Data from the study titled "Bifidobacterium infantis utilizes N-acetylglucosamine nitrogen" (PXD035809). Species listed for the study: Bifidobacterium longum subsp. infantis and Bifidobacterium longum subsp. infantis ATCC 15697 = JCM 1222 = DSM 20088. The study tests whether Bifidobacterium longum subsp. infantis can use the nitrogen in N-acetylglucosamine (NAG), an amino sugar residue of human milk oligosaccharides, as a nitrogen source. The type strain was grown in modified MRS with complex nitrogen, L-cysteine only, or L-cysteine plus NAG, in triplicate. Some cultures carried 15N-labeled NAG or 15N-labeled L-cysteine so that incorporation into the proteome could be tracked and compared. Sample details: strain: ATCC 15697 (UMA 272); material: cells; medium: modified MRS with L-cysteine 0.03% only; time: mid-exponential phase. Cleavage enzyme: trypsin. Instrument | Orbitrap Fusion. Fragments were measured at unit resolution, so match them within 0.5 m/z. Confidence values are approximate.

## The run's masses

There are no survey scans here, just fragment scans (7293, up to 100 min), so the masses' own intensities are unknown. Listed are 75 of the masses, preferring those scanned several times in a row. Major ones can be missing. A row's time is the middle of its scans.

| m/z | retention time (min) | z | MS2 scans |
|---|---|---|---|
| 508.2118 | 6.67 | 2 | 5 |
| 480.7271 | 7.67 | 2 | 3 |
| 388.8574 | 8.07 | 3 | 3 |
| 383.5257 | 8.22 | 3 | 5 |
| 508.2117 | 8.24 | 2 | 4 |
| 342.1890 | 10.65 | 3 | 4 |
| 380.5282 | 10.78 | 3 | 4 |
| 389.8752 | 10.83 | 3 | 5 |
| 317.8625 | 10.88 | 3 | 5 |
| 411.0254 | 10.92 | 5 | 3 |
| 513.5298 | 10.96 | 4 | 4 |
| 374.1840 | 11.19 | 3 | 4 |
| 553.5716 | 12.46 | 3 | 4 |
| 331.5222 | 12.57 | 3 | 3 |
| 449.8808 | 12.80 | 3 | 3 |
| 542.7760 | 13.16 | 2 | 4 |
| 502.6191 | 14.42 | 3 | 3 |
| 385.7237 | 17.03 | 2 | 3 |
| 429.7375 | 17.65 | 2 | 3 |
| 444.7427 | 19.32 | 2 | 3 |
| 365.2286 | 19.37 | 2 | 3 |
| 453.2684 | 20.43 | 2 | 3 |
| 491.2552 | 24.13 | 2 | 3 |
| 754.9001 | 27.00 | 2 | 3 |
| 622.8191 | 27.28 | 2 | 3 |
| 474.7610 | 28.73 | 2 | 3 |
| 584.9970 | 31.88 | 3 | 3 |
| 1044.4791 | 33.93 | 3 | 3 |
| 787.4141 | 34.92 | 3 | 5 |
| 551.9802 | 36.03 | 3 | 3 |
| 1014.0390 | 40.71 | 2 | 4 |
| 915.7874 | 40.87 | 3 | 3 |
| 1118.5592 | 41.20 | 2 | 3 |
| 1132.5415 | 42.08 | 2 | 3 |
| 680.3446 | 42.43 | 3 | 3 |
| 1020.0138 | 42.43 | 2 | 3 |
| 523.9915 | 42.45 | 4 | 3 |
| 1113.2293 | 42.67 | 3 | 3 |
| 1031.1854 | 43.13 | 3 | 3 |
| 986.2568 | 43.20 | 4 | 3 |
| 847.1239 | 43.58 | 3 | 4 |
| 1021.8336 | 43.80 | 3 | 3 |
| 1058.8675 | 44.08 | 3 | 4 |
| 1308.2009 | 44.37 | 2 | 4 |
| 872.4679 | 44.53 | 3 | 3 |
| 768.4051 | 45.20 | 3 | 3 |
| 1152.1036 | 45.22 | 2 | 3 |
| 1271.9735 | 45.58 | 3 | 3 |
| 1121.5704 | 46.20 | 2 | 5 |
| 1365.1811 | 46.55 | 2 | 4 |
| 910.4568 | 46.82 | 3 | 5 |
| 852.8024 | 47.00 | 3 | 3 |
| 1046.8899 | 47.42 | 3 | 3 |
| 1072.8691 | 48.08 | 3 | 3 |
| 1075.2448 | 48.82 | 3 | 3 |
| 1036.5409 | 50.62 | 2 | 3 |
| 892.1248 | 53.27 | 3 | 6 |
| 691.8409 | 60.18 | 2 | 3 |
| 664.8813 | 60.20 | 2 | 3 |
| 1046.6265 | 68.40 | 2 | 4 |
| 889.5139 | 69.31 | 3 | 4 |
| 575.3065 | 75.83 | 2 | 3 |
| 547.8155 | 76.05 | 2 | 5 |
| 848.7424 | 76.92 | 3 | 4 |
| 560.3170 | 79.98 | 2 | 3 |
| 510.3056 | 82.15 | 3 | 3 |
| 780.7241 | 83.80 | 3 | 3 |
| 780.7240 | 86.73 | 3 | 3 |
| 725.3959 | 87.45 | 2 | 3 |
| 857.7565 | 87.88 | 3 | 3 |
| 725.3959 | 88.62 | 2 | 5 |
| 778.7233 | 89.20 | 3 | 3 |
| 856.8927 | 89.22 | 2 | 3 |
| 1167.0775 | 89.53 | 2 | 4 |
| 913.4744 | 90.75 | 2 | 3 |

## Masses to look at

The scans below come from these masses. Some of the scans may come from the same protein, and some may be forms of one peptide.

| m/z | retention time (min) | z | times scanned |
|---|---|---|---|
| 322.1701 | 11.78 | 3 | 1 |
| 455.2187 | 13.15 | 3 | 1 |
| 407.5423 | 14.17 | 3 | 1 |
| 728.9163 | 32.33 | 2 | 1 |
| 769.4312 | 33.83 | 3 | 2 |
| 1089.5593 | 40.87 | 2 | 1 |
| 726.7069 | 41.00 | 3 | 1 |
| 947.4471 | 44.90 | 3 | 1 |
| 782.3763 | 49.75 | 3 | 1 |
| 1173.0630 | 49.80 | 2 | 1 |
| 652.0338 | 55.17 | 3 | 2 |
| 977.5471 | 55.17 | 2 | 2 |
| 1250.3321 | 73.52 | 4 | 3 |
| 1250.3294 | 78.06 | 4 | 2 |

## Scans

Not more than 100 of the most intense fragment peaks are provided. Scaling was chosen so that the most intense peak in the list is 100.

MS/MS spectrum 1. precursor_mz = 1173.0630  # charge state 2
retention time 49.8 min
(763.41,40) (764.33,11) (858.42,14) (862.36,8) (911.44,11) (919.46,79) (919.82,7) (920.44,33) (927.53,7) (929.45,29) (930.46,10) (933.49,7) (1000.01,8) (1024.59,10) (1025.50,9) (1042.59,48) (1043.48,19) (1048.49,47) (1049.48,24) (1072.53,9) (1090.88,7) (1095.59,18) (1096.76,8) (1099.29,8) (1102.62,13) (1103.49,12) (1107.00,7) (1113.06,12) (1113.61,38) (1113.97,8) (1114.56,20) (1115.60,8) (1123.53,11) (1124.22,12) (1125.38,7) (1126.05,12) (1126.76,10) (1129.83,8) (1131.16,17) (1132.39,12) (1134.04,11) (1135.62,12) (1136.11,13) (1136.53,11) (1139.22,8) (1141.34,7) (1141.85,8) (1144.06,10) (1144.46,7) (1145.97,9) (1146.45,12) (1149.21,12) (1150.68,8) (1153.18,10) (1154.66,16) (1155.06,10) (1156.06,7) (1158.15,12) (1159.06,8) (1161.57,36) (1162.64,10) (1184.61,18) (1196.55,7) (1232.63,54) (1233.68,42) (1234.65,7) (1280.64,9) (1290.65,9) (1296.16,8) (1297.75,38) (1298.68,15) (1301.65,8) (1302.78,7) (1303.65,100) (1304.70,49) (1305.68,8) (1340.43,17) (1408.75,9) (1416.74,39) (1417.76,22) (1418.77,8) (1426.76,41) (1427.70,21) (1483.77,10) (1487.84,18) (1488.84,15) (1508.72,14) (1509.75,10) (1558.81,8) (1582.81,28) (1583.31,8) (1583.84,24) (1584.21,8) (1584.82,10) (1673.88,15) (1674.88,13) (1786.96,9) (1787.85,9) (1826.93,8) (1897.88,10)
Peak annotations:
m/z 763.41: y6
m/z 862.36: y7
m/z 919.46: y8
m/z 1048.49: y9
m/z 1161.57: y10
m/z 1232.63: y11
m/z 1303.65: y12
m/z 1416.74: y13
m/z 1487.84: y14
m/z 1558.81: y15
m/z 1673.88: y16
m/z 1786.96: y17
m/z 858.42: b9
m/z 929.45: b10
m/z 1042.59: b11
m/z 1113.61: b12
m/z 1184.61: b13
m/z 1297.75: b14
m/z 1426.76: b15
m/z 1483.77: b16
m/z 1582.81: b17
m/z 1826.93: b19
m/z 1897.88: b20
m/z 1144.46: y10-NH3
m/z 911.44: b10-H2O
m/z 1024.59: b11-H2O
m/z 1095.59: b12-H2O
m/z 1408.75: b15-H2O
m/z 764.33: y6 isotope
m/z 930.46: b10 isotope
m/z 1043.48: b11 isotope
m/z 1049.48: y9 isotope
m/z 1096.76: b12-H2O isotope
m/z 1162.64: y10 isotope
m/z 1233.68: y11 isotope
m/z 1298.68: b14 isotope
m/z 1304.70: y12 isotope
m/z 1417.76: y13 isotope
m/z 1427.70: b15 isotope
m/z 1488.84: y14 isotope
m/z 1674.88: y16 isotope
m/z 1787.85: y17 isotope
Peptide call: DSAGEVLDAAIAALEGVDEADWK (99%)
Protein: Glutamate--tRNA ligase (gltX, B7GT97)

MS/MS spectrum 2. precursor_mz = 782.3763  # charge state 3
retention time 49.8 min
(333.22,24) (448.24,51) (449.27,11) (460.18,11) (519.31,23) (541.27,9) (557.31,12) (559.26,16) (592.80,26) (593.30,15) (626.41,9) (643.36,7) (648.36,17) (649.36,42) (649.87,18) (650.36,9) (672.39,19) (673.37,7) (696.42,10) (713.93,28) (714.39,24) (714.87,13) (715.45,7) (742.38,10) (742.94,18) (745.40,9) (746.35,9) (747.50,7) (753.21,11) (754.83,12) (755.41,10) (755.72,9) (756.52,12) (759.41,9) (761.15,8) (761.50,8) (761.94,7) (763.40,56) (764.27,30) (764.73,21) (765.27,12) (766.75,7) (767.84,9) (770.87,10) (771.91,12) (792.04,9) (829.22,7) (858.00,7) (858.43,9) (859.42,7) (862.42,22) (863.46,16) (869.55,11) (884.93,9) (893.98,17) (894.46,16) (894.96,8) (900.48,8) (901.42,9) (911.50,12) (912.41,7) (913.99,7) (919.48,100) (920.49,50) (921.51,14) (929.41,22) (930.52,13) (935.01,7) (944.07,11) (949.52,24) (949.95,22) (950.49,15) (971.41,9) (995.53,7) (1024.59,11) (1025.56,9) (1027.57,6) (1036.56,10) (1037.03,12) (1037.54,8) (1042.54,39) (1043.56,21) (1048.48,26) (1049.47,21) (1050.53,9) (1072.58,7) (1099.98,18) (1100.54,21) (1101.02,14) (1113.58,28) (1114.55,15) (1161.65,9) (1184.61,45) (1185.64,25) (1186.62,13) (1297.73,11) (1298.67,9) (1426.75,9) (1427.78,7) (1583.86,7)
Same neutral mass as scan 1, at another charge and at about the same time. Recurring here: scan 1's b13, b14, b15, y6, y7, y8, y9 and y10.
Peak annotations:
m/z 333.22: y2
m/z 448.24: y3
m/z 519.31: y4
m/z 648.36: y5
m/z 763.40: y6
m/z 862.42: y7
m/z 919.48: y8
m/z 1048.48: y9
m/z 1161.65: y10
m/z 893.98: y17^2
m/z 1036.56: y20^2
m/z 460.18: b5
m/z 559.26: b6
m/z 672.39: b7
m/z 858.43: b9
m/z 929.41: b10
m/z 1042.54: b11
m/z 1113.58: b12
m/z 557.31: b12^2
m/z 1184.61: b13
m/z 592.80: b13^2
m/z 1297.73: b14
m/z 649.36: b14^2
m/z 1426.75: b15
m/z 713.93: b15^2
m/z 742.38: b16^2
m/z 792.04: b17^2
m/z 913.99: b19^2
m/z 949.52: b20^2
m/z 1099.98: b22^2
m/z 746.35: y6-NH3
m/z 643.36: y12-H2O^2
m/z 1027.57: y20-H2O^2
m/z 541.27: b6-H2O
m/z 759.41: a8
m/z 901.42: y8-H2O or a10
m/z 449.27: y3 isotope
m/z 673.37: b7 isotope
m/z 764.27: y6 isotope
m/z 920.49: y8 isotope
m/z 930.52: b10 isotope
m/z 1043.56: b11 isotope
m/z 1049.47: y9 isotope
m/z 1114.55: b12 isotope
m/z 1185.64: b13 isotope
m/z 1298.67: b14 isotope
m/z 1427.78: b15 isotope
Peptide call: DSAGEVLDAAIAALEGVDEADWK (99%)
Protein: Glutamate--tRNA ligase (gltX, B7GT97)

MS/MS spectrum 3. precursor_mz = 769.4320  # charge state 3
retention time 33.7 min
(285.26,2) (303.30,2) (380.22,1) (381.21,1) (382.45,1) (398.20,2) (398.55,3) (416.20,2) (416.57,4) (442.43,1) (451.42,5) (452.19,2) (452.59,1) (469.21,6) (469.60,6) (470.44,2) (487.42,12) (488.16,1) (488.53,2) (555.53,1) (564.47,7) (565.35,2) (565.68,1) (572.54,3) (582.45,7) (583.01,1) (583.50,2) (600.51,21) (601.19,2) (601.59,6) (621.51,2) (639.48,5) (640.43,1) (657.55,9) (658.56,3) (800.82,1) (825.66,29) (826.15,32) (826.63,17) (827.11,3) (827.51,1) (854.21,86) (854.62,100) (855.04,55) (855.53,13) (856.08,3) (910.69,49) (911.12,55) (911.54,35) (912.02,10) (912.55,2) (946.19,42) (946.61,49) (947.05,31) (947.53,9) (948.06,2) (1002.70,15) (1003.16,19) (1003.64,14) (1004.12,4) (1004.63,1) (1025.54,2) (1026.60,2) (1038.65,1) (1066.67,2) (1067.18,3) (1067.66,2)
Peak annotations:
m/z 854.21: y16^2
m/z 910.69: y17^2
m/z 946.19: y18^2
m/z 1002.70: y19^2
m/z 303.30: b4
m/z 416.20: b5
m/z 487.42: b6
m/z 600.51: b7
m/z 657.55: b8
m/z 582.45: b7-H2O
m/z 639.48: b8-H2O
m/z 825.66: y15^2 or a10
m/z 640.43: b8-H2O isotope
m/z 658.56: b8 isotope
Peptide call: SSGALAIGPVLQGLNKPVNDLSR (90%)
Protein: Phosphate acetyltransferase (Blon_1730, B7GSX5)

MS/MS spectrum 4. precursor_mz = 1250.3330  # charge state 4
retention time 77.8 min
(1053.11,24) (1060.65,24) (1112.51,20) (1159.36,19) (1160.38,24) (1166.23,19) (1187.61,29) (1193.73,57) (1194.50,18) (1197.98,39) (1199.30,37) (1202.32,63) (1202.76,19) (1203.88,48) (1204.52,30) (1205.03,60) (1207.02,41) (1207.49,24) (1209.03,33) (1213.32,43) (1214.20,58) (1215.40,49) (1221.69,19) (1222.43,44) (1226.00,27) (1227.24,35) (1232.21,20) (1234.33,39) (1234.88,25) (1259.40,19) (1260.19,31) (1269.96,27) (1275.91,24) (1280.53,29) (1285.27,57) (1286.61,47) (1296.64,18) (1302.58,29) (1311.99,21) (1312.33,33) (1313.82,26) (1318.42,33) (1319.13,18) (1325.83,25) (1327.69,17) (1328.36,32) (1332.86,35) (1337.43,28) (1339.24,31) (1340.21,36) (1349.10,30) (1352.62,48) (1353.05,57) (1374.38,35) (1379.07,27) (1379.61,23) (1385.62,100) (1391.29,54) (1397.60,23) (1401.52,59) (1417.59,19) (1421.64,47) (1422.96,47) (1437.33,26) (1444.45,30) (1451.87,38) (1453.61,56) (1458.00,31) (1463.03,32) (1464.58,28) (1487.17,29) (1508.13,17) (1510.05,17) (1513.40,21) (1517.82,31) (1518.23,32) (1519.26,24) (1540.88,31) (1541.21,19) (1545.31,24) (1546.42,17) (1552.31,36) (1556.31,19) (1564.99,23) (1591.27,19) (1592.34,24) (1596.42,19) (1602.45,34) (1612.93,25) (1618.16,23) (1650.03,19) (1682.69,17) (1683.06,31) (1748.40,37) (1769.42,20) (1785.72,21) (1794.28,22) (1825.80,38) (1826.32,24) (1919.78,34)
Peak annotations: no ion series assigned
Peptide call: unknown

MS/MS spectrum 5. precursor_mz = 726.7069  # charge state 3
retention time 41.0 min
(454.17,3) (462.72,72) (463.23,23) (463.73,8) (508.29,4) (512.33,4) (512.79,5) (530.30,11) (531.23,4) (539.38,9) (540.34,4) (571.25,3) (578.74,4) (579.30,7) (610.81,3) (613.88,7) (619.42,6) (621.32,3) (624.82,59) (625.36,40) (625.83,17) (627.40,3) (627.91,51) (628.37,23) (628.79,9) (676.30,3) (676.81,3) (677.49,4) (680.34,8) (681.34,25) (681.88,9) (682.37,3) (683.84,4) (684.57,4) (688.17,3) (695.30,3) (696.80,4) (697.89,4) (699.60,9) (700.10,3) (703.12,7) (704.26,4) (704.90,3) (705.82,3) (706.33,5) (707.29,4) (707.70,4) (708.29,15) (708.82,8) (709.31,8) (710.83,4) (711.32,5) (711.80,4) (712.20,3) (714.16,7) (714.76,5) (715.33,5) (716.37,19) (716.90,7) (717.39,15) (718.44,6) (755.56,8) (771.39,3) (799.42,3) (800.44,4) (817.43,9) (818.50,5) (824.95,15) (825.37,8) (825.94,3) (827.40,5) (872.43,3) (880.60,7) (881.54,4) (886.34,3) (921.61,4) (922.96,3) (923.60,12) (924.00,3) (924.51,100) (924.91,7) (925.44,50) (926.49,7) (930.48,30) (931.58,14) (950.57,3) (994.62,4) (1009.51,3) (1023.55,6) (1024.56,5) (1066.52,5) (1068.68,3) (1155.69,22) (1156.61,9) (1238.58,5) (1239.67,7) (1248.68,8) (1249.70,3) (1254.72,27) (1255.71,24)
Peak annotations:
m/z 579.30: y5
m/z 680.34: y6
m/z 827.40: y7
m/z 924.51: y8
m/z 462.72: y8^2
m/z 1023.55: y9
m/z 1248.68: y11
m/z 624.82: y11^2
m/z 681.34: y12^2
m/z 824.95: y14^2
m/z 530.30: b5
m/z 716.37: b6
m/z 817.43: b7
m/z 930.48: b8
m/z 1155.69: b10
m/z 1254.72: b11
m/z 627.91: b11^2
m/z 799.42: b7-H2O
m/z 531.23: b5 isotope
m/z 818.50: b7 isotope
m/z 931.58: b8 isotope
m/z 1156.61: b10 isotope
m/z 1249.70: y11 isotope
m/z 1255.71: b11 isotope
Peptide call: YGLPVWTLPQVPFTDESTK (99%)
Protein: Phosphate acetyltransferase (Blon_1730, B7GSX5)

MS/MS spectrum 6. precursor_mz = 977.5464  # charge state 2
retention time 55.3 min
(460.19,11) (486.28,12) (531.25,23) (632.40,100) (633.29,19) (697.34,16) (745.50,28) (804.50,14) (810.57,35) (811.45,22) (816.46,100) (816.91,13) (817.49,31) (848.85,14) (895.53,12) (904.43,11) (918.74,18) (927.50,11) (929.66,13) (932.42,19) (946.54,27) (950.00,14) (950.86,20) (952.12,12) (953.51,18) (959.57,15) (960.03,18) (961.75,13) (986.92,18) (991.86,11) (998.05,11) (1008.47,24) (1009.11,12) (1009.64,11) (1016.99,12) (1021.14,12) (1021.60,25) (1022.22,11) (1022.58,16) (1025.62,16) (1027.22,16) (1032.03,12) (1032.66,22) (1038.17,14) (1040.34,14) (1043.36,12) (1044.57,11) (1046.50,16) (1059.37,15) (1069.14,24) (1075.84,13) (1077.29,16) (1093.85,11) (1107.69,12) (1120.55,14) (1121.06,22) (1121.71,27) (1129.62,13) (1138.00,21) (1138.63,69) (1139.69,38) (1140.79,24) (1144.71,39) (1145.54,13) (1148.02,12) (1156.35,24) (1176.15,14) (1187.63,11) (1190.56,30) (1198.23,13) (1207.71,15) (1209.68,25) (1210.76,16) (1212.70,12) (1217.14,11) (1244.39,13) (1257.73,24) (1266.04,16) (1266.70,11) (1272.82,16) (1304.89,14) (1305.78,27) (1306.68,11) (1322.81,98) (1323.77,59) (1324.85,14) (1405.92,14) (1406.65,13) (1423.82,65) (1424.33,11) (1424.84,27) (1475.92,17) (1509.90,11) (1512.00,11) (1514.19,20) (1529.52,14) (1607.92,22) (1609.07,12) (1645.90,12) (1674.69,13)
Peak annotations:
m/z 460.19: y4
m/z 531.25: y5
m/z 632.40: y6
m/z 745.50: y7
m/z 816.46: y8
m/z 929.66: y9
m/z 1144.71: y11
m/z 1257.73: y12
m/z 697.34: b7
m/z 810.57: b8
m/z 1025.62: b10
m/z 1138.63: b11
m/z 1209.68: b12
m/z 1322.81: b13
m/z 1423.82: b14
m/z 1607.92: b16
m/z 1305.78: b13-NH3
m/z 633.29: y6 isotope
m/z 811.45: b8 isotope
m/z 1139.69: b11 isotope
m/z 1145.54: y11 isotope
m/z 1210.76: b12 isotope
m/z 1306.68: b13-NH3 isotope
m/z 1323.77: b13 isotope
m/z 1609.07: b16 isotope
Peptide call: GALVQDIINTIALTAIEAQ (99%)
Protein: Phosphate acetyltransferase (Blon_1730, B7GSX5)

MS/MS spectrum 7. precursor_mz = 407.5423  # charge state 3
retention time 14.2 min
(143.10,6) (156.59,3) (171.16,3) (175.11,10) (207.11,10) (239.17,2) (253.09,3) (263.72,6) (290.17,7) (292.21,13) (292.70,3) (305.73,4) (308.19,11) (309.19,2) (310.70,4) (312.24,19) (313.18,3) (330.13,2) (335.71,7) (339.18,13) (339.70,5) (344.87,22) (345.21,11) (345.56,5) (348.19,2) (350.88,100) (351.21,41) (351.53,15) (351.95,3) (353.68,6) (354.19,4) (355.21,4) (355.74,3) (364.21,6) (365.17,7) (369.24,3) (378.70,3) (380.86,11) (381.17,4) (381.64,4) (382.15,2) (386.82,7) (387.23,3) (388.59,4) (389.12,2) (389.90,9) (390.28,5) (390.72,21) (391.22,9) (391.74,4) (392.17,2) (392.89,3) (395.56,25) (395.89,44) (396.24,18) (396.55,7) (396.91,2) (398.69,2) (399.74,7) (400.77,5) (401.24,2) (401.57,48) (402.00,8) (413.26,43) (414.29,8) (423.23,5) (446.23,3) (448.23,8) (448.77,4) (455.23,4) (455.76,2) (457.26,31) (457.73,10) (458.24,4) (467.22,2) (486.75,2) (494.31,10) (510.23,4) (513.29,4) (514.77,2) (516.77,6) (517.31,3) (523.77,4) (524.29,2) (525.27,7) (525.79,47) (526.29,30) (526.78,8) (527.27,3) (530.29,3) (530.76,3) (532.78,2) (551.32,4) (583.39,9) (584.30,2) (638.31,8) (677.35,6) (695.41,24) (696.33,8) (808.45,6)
Peak annotations:
m/z 175.11: y1
m/z 312.24: y2
m/z 413.26: y3
m/z 207.11: y3^2
m/z 583.39: y5
m/z 292.21: y5^2
m/z 457.26: y9^2
m/z 525.79: y10^2
m/z 350.88: y10^3
m/z 171.16: b2
m/z 308.19: b3
m/z 423.23: b4
m/z 494.31: b5
m/z 551.32: b6
m/z 638.31: b7
m/z 695.41: b8
m/z 808.45: b9
m/z 390.72: y8-H2O^2
m/z 448.23: y9-H2O^2
m/z 290.17: b3-H2O
m/z 339.18: b8-H2O^2
m/z 395.89: b9-H2O^2
m/z 143.10: a2
m/z 401.57: parent-H2O^3
m/z 414.29: y3 isotope
m/z 584.30: y5 isotope
m/z 696.33: b8 isotope
Peptide call: GLHDAGSGLTHR (99%)
Protein: Glycerophosphoryl diester phosphodiesterase (Blon_2370, B7GNS0)

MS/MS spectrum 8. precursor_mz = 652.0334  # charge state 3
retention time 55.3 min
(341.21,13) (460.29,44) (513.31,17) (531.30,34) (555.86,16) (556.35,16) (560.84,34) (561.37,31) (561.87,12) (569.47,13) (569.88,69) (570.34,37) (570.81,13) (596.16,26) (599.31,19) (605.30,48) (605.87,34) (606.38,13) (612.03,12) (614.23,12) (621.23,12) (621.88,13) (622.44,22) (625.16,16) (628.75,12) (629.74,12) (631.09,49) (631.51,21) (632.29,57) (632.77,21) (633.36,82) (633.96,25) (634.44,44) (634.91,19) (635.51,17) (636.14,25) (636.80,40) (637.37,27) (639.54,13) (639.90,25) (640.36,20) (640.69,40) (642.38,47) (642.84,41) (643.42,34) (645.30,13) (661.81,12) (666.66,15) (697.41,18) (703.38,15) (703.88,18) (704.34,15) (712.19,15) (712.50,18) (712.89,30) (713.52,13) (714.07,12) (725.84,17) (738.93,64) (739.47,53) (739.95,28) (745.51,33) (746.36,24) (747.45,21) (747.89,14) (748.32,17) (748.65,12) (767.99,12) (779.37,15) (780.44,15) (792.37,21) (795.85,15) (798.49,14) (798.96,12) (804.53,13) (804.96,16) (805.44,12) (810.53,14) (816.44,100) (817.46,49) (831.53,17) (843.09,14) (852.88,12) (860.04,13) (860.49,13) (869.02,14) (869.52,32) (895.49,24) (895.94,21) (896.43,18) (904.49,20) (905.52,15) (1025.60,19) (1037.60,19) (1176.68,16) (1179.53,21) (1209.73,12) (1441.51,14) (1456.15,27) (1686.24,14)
The same neutral mass as scan 6, at another charge and at about the same time. Recurring here: scan 6's b8, b10, b12, y4, y5, y6, y7 and y8.
Peak annotations:
m/z 460.29: y4
m/z 531.30: y5
m/z 632.29: y6
m/z 745.51: y7
m/z 816.44: y8
m/z 341.21: b4
m/z 697.41: b7
m/z 810.53: b8
m/z 1025.60: b10
m/z 569.88: b11^2
m/z 1209.73: b12
m/z 605.30: b12^2
m/z 661.81: b13^2
m/z 712.89: b14^2
m/z 747.89: b15^2
m/z 804.96: b16^2
m/z 869.02: b17^2
m/z 904.49: b18^2
m/z 798.49: y8-H2O
m/z 560.84: b11-H2O^2
m/z 703.38: b14-H2O^2
m/z 738.93: b15-H2O^2
m/z 860.04: b17-H2O^2
m/z 895.49: b18-H2O^2
m/z 556.35: a6
m/z 513.31: b10^2 or y5-H2O
m/z 817.46: y8 isotope
Peptide call: GALVQDIINTIALTAIEAQ (90%)
Protein: Phosphate acetyltransferase (Blon_1730, B7GSX5)

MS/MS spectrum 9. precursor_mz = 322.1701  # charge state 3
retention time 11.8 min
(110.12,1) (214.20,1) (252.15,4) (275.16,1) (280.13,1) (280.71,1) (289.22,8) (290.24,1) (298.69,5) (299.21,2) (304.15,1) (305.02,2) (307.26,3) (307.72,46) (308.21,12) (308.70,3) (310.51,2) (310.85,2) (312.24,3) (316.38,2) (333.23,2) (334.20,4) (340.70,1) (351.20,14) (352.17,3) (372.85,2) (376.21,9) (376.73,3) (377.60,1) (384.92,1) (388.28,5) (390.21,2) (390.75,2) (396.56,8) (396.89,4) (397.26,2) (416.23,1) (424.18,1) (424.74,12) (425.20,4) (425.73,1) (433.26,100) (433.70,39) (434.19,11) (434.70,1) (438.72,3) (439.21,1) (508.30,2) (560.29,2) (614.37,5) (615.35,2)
Peak annotations:
m/z 388.28: y3
m/z 614.37: y5
m/z 307.72: y5^2
m/z 376.21: y6^2
m/z 433.26: y7^2
m/z 351.20: b3
m/z 333.23: b3-H2O
m/z 334.20: b3-NH3
m/z 289.22: y2 or b5^2
m/z 352.17: b3 isotope
m/z 615.35: y5 isotope
Peptide call: VNHPEVNR (99%)
Protein: Glycerophosphoryl diester phosphodiesterase (Blon_2370, B7GNS0)

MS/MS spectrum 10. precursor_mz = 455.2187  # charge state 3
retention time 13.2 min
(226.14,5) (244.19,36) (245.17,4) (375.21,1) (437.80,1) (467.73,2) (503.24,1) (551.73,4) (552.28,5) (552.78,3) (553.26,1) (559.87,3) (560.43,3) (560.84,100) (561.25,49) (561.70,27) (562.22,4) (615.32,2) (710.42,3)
Peak annotations:
m/z 244.19: y2
m/z 615.32: y6
m/z 560.84: b10^2
m/z 226.14: y2-H2O
m/z 710.42: y7-H2O
m/z 551.73: b10-H2O^2
Peptide call: MEHHTLNAADPK (90%)
Protein: beta-N-acetylhexosaminidase (Blon_0732, B7GPV6)

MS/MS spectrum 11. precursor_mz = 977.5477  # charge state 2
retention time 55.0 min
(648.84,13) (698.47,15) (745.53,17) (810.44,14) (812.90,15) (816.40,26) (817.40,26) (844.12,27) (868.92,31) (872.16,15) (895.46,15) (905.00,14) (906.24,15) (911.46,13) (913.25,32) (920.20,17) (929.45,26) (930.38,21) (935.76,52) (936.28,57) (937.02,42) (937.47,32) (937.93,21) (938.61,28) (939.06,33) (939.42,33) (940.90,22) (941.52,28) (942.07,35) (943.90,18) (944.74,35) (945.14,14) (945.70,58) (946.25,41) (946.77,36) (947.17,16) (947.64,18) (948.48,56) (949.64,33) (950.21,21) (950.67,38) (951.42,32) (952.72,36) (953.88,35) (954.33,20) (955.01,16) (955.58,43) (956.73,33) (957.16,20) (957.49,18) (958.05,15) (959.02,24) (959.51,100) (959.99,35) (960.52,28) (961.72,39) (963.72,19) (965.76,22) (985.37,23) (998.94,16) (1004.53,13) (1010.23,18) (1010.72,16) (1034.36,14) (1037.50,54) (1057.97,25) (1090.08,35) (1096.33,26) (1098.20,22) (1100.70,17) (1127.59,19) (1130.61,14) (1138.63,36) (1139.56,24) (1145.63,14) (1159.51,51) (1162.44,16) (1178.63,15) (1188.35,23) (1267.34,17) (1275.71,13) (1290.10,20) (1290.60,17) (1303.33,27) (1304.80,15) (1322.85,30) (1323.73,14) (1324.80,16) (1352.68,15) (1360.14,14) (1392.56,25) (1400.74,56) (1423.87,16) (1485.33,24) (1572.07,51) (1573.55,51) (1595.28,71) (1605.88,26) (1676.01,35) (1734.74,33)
Same neutral mass as scan 8, in a different charge state and at about the same time. The peaks in common include scan 8's b8, y7 and y8.
Peak annotations:
m/z 745.53: y7
m/z 816.40: y8
m/z 929.45: y9
m/z 810.44: b8
m/z 1138.63: b11
m/z 1322.85: b13
m/z 1423.87: b14
m/z 1127.59: y11-NH3
m/z 1304.80: b13-H2O
m/z 1139.56: b11 isotope
m/z 1323.73: b13 isotope
Peptide call: GALVQDIINTIALTAIEAQ (90%)
Protein: Phosphate acetyltransferase (Blon_1730, B7GSX5)

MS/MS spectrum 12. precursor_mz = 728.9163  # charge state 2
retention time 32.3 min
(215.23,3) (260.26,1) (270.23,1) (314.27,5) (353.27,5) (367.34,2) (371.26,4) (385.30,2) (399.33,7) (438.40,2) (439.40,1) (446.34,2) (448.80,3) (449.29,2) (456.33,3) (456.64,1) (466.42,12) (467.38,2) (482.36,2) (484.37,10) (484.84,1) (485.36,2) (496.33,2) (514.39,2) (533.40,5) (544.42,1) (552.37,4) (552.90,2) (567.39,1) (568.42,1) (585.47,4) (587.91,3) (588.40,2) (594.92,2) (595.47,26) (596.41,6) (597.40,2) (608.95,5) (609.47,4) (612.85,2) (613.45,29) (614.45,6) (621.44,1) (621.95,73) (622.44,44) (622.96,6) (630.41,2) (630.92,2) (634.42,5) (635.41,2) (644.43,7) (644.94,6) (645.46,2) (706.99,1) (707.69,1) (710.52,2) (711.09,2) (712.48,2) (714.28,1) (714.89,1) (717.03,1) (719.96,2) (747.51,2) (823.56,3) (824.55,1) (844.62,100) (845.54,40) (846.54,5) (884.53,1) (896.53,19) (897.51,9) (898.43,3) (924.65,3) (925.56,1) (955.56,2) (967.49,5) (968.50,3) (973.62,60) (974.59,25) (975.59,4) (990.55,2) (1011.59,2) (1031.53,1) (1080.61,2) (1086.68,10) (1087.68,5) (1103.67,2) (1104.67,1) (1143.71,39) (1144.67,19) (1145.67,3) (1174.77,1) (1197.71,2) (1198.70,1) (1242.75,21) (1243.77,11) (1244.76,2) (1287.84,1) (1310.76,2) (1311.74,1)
Peak annotations:
m/z 446.34: y4
m/z 533.40: y5
m/z 634.42: y6
m/z 844.62: y8
m/z 973.62: y9
m/z 1086.68: y10
m/z 1143.71: y11
m/z 1242.75: y12
m/z 621.95: y12^2
m/z 215.23: b2
m/z 314.27: b3
m/z 484.37: b5
m/z 613.45: b6
m/z 823.56: b8
m/z 924.65: b9
m/z 1197.71: b12
m/z 1310.76: b13
m/z 353.27: b4-H2O
m/z 466.42: b5-H2O
m/z 595.47: b6-H2O
m/z 456.33: a5
m/z 585.47: a6
m/z 896.53: a9
m/z 719.96: parent-H2O^2
m/z 614.45: b6 isotope
m/z 635.41: y6 isotope
m/z 824.55: b8 isotope
m/z 845.54: y8 isotope
m/z 925.56: b9 isotope
m/z 974.59: y9 isotope
m/z 1087.68: y10 isotope
m/z 1144.67: y11 isotope
m/z 1198.70: b12 isotope
m/z 1243.77: y12 isotope
m/z 1311.74: b13 isotope
Peptide call: TIVGLEPLTSGELK (99%)
Protein: Energy-dependent translational throttle protein EttA (ettA, B7GP56)

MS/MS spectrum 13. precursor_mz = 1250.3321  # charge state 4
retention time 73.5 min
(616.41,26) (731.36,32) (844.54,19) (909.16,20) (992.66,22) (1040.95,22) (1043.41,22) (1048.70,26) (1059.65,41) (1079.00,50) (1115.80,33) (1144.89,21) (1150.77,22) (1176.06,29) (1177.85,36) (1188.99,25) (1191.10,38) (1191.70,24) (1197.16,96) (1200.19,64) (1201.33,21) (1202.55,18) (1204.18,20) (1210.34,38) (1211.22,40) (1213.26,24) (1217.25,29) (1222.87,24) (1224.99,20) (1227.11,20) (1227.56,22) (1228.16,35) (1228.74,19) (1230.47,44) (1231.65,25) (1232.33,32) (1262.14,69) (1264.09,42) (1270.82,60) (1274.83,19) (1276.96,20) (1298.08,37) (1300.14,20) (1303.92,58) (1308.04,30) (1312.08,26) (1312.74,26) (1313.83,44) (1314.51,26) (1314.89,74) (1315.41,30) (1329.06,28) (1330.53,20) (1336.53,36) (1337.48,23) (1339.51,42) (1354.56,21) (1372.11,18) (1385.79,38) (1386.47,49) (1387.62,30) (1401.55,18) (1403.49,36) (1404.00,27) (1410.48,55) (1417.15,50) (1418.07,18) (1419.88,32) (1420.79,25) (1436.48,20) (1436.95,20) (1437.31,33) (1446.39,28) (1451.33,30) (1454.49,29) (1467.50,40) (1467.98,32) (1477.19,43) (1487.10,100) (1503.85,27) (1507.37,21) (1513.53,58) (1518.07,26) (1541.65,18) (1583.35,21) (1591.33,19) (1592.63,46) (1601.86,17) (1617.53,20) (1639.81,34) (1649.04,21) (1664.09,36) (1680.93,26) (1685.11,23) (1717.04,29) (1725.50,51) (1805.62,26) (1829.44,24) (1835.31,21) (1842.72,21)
Peak annotations: no ion series assigned
Peptide call: unidentified

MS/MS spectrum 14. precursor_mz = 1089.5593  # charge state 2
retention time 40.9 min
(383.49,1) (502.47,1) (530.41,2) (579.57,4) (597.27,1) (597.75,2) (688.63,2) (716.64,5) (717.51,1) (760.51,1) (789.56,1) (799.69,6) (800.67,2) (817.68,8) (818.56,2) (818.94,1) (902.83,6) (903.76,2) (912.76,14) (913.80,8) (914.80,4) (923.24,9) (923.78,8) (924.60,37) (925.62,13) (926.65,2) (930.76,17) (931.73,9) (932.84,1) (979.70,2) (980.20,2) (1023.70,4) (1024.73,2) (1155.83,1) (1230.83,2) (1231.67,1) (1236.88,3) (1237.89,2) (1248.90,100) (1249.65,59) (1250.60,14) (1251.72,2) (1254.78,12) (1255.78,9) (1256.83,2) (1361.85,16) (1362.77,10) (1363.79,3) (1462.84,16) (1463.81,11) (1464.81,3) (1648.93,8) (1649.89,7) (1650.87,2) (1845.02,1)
Same neutral mass as scan 5, in a different charge state and at about the same time. Shared peaks include scan 5's b7, b8, b10, b11, y5, y8, y9 and y11.
Peak annotations:
m/z 579.57: y5
m/z 924.60: y8
m/z 1023.70: y9
m/z 1248.90: y11
m/z 1361.85: y12
m/z 1462.84: y13
m/z 1648.93: y14
m/z 923.24: y16^2
m/z 530.41: b5
m/z 716.64: b6
m/z 817.68: b7
m/z 930.76: b8
m/z 1155.83: b10
m/z 1254.78: b11
m/z 1230.83: y11-H2O
m/z 799.69: b7-H2O
m/z 912.76: b8-H2O
m/z 1236.88: b11-H2O
m/z 902.83: a8
m/z 717.51: b6 isotope
m/z 800.67: b7-H2O isotope
m/z 818.56: b7 isotope
m/z 913.80: b8-H2O isotope
m/z 925.62: y8 isotope
m/z 931.73: b8 isotope
m/z 1024.73: y9 isotope
m/z 1231.67: y11-H2O isotope
m/z 1255.78: b11 isotope
m/z 1362.77: y12 isotope
m/z 1463.81: y13 isotope
m/z 1649.89: y14 isotope
Peptide call: YGLPVWTLPQVPFTDESTK (99%)
Protein: Phosphate acetyltransferase (Blon_1730, B7GSX5)

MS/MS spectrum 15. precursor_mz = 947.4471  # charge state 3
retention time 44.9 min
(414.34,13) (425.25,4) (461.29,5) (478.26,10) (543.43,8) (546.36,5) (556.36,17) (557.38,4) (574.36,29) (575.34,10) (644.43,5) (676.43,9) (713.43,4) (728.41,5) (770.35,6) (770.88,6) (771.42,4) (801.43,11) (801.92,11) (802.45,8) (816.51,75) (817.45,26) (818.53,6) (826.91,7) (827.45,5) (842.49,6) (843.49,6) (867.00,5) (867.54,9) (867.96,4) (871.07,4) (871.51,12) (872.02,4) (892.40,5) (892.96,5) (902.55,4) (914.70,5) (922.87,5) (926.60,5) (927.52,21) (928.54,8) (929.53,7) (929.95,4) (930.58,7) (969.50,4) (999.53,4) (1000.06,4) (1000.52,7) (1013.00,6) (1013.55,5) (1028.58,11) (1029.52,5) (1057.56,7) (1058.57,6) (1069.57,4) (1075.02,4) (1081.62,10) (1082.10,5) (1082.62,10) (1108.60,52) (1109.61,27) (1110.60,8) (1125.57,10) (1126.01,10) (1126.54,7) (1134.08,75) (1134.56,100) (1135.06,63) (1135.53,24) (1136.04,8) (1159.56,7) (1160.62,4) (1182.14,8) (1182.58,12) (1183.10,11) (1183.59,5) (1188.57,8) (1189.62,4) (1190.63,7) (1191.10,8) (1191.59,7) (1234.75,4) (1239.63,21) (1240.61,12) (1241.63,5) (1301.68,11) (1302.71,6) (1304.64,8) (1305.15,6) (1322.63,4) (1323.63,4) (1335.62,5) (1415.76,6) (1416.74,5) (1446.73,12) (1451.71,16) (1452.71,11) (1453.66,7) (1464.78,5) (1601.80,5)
Peak annotations:
m/z 478.26: y4
m/z 816.51: y7
m/z 1108.60: y9
m/z 1239.63: y10
m/z 713.43: y11^2
m/z 826.91: y13^2
m/z 999.53: y16^2
m/z 1134.08: y19^2
m/z 1190.63: y20^2
m/z 574.36: b5
m/z 728.41: b7
m/z 843.49: b8
m/z 1057.56: b10
m/z 1188.57: b11
m/z 1301.68: b12
m/z 1415.76: b13
m/z 1601.80: b14
m/z 801.43: b14^2
m/z 867.00: b15^2
m/z 1013.00: b17^2
m/z 927.52: y8-H2O
m/z 556.36: b5-H2O
m/z 557.38: b5-H2O isotope
m/z 575.34: b5 isotope
m/z 817.45: y7 isotope
m/z 1058.57: b10 isotope
m/z 1109.61: y9 isotope
m/z 1189.62: b11 isotope
m/z 1240.61: y10 isotope
m/z 1302.71: b12 isotope
m/z 1416.74: b13 isotope
Peptide call: TMDLLPGDITMLNWMYEPQIDESK (99%)
Protein: beta-N-acetylhexosaminidase (Blon_0732, B7GPV6)

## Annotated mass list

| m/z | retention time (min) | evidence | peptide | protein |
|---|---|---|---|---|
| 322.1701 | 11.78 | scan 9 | VNHPEVNR | Glycerophosphoryl diester phosphodiesterase (B7GNS0) |
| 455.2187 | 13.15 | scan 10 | MEHHTLNAADPK | beta-N-acetylhexosaminidase (B7GPV6) |
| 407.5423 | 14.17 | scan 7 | GLHDAGSGLTHR | Glycerophosphoryl diester phosphodiesterase (B7GNS0) |
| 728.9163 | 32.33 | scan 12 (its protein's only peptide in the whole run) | TIVGLEPLTSGELK | ettA (rests on one peptide) |
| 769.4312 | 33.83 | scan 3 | SSGALAIGPVLQGLNKPVNDLSR | Phosphate acetyltransferase (B7GSX5) |
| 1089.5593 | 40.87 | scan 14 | YGLPVWTLPQVPFTDESTK | Phosphate acetyltransferase (B7GSX5) |
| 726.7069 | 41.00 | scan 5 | YGLPVWTLPQVPFTDESTK | Phosphate acetyltransferase (B7GSX5) |
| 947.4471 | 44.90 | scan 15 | TMDLLPGDITMLNWMYEPQIDESK | beta-N-acetylhexosaminidase (B7GPV6) |
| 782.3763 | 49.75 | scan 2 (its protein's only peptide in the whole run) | DSAGEVLDAAIAALEGVDEADWK | gltX (rests on one peptide) |
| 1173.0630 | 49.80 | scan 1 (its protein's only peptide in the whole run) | DSAGEVLDAAIAALEGVDEADWK | gltX (rests on one peptide) |
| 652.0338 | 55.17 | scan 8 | GALVQDIINTIALTAIEAQ | Phosphate acetyltransferase (B7GSX5) |
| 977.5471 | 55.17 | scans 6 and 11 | GALVQDIINTIALTAIEAQ | Phosphate acetyltransferase (B7GSX5) |
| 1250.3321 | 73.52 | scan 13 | unlabelled | - |
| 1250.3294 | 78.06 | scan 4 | unlabelled | - |

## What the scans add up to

- Scans 3, 5, 6, 8, 11 and 14: 3 peptides of Phosphate acetyltransferase (Blon_1730, B7GSX5). These scans cover residues 198-216 and 529-570 of its 570 residues.
- Scans 7 and 9: 2 peptides of Glycerophosphoryl diester phosphodiesterase (Blon_2370, B7GNS0). These scans cover residues 50-61 and 256-263 of its 349 residues.
- Scans 10 and 15: 2 peptides of beta-N-acetylhexosaminidase (Blon_0732, B7GPV6). These scans cover residues 254-265 and 345-368 of its 651 residues.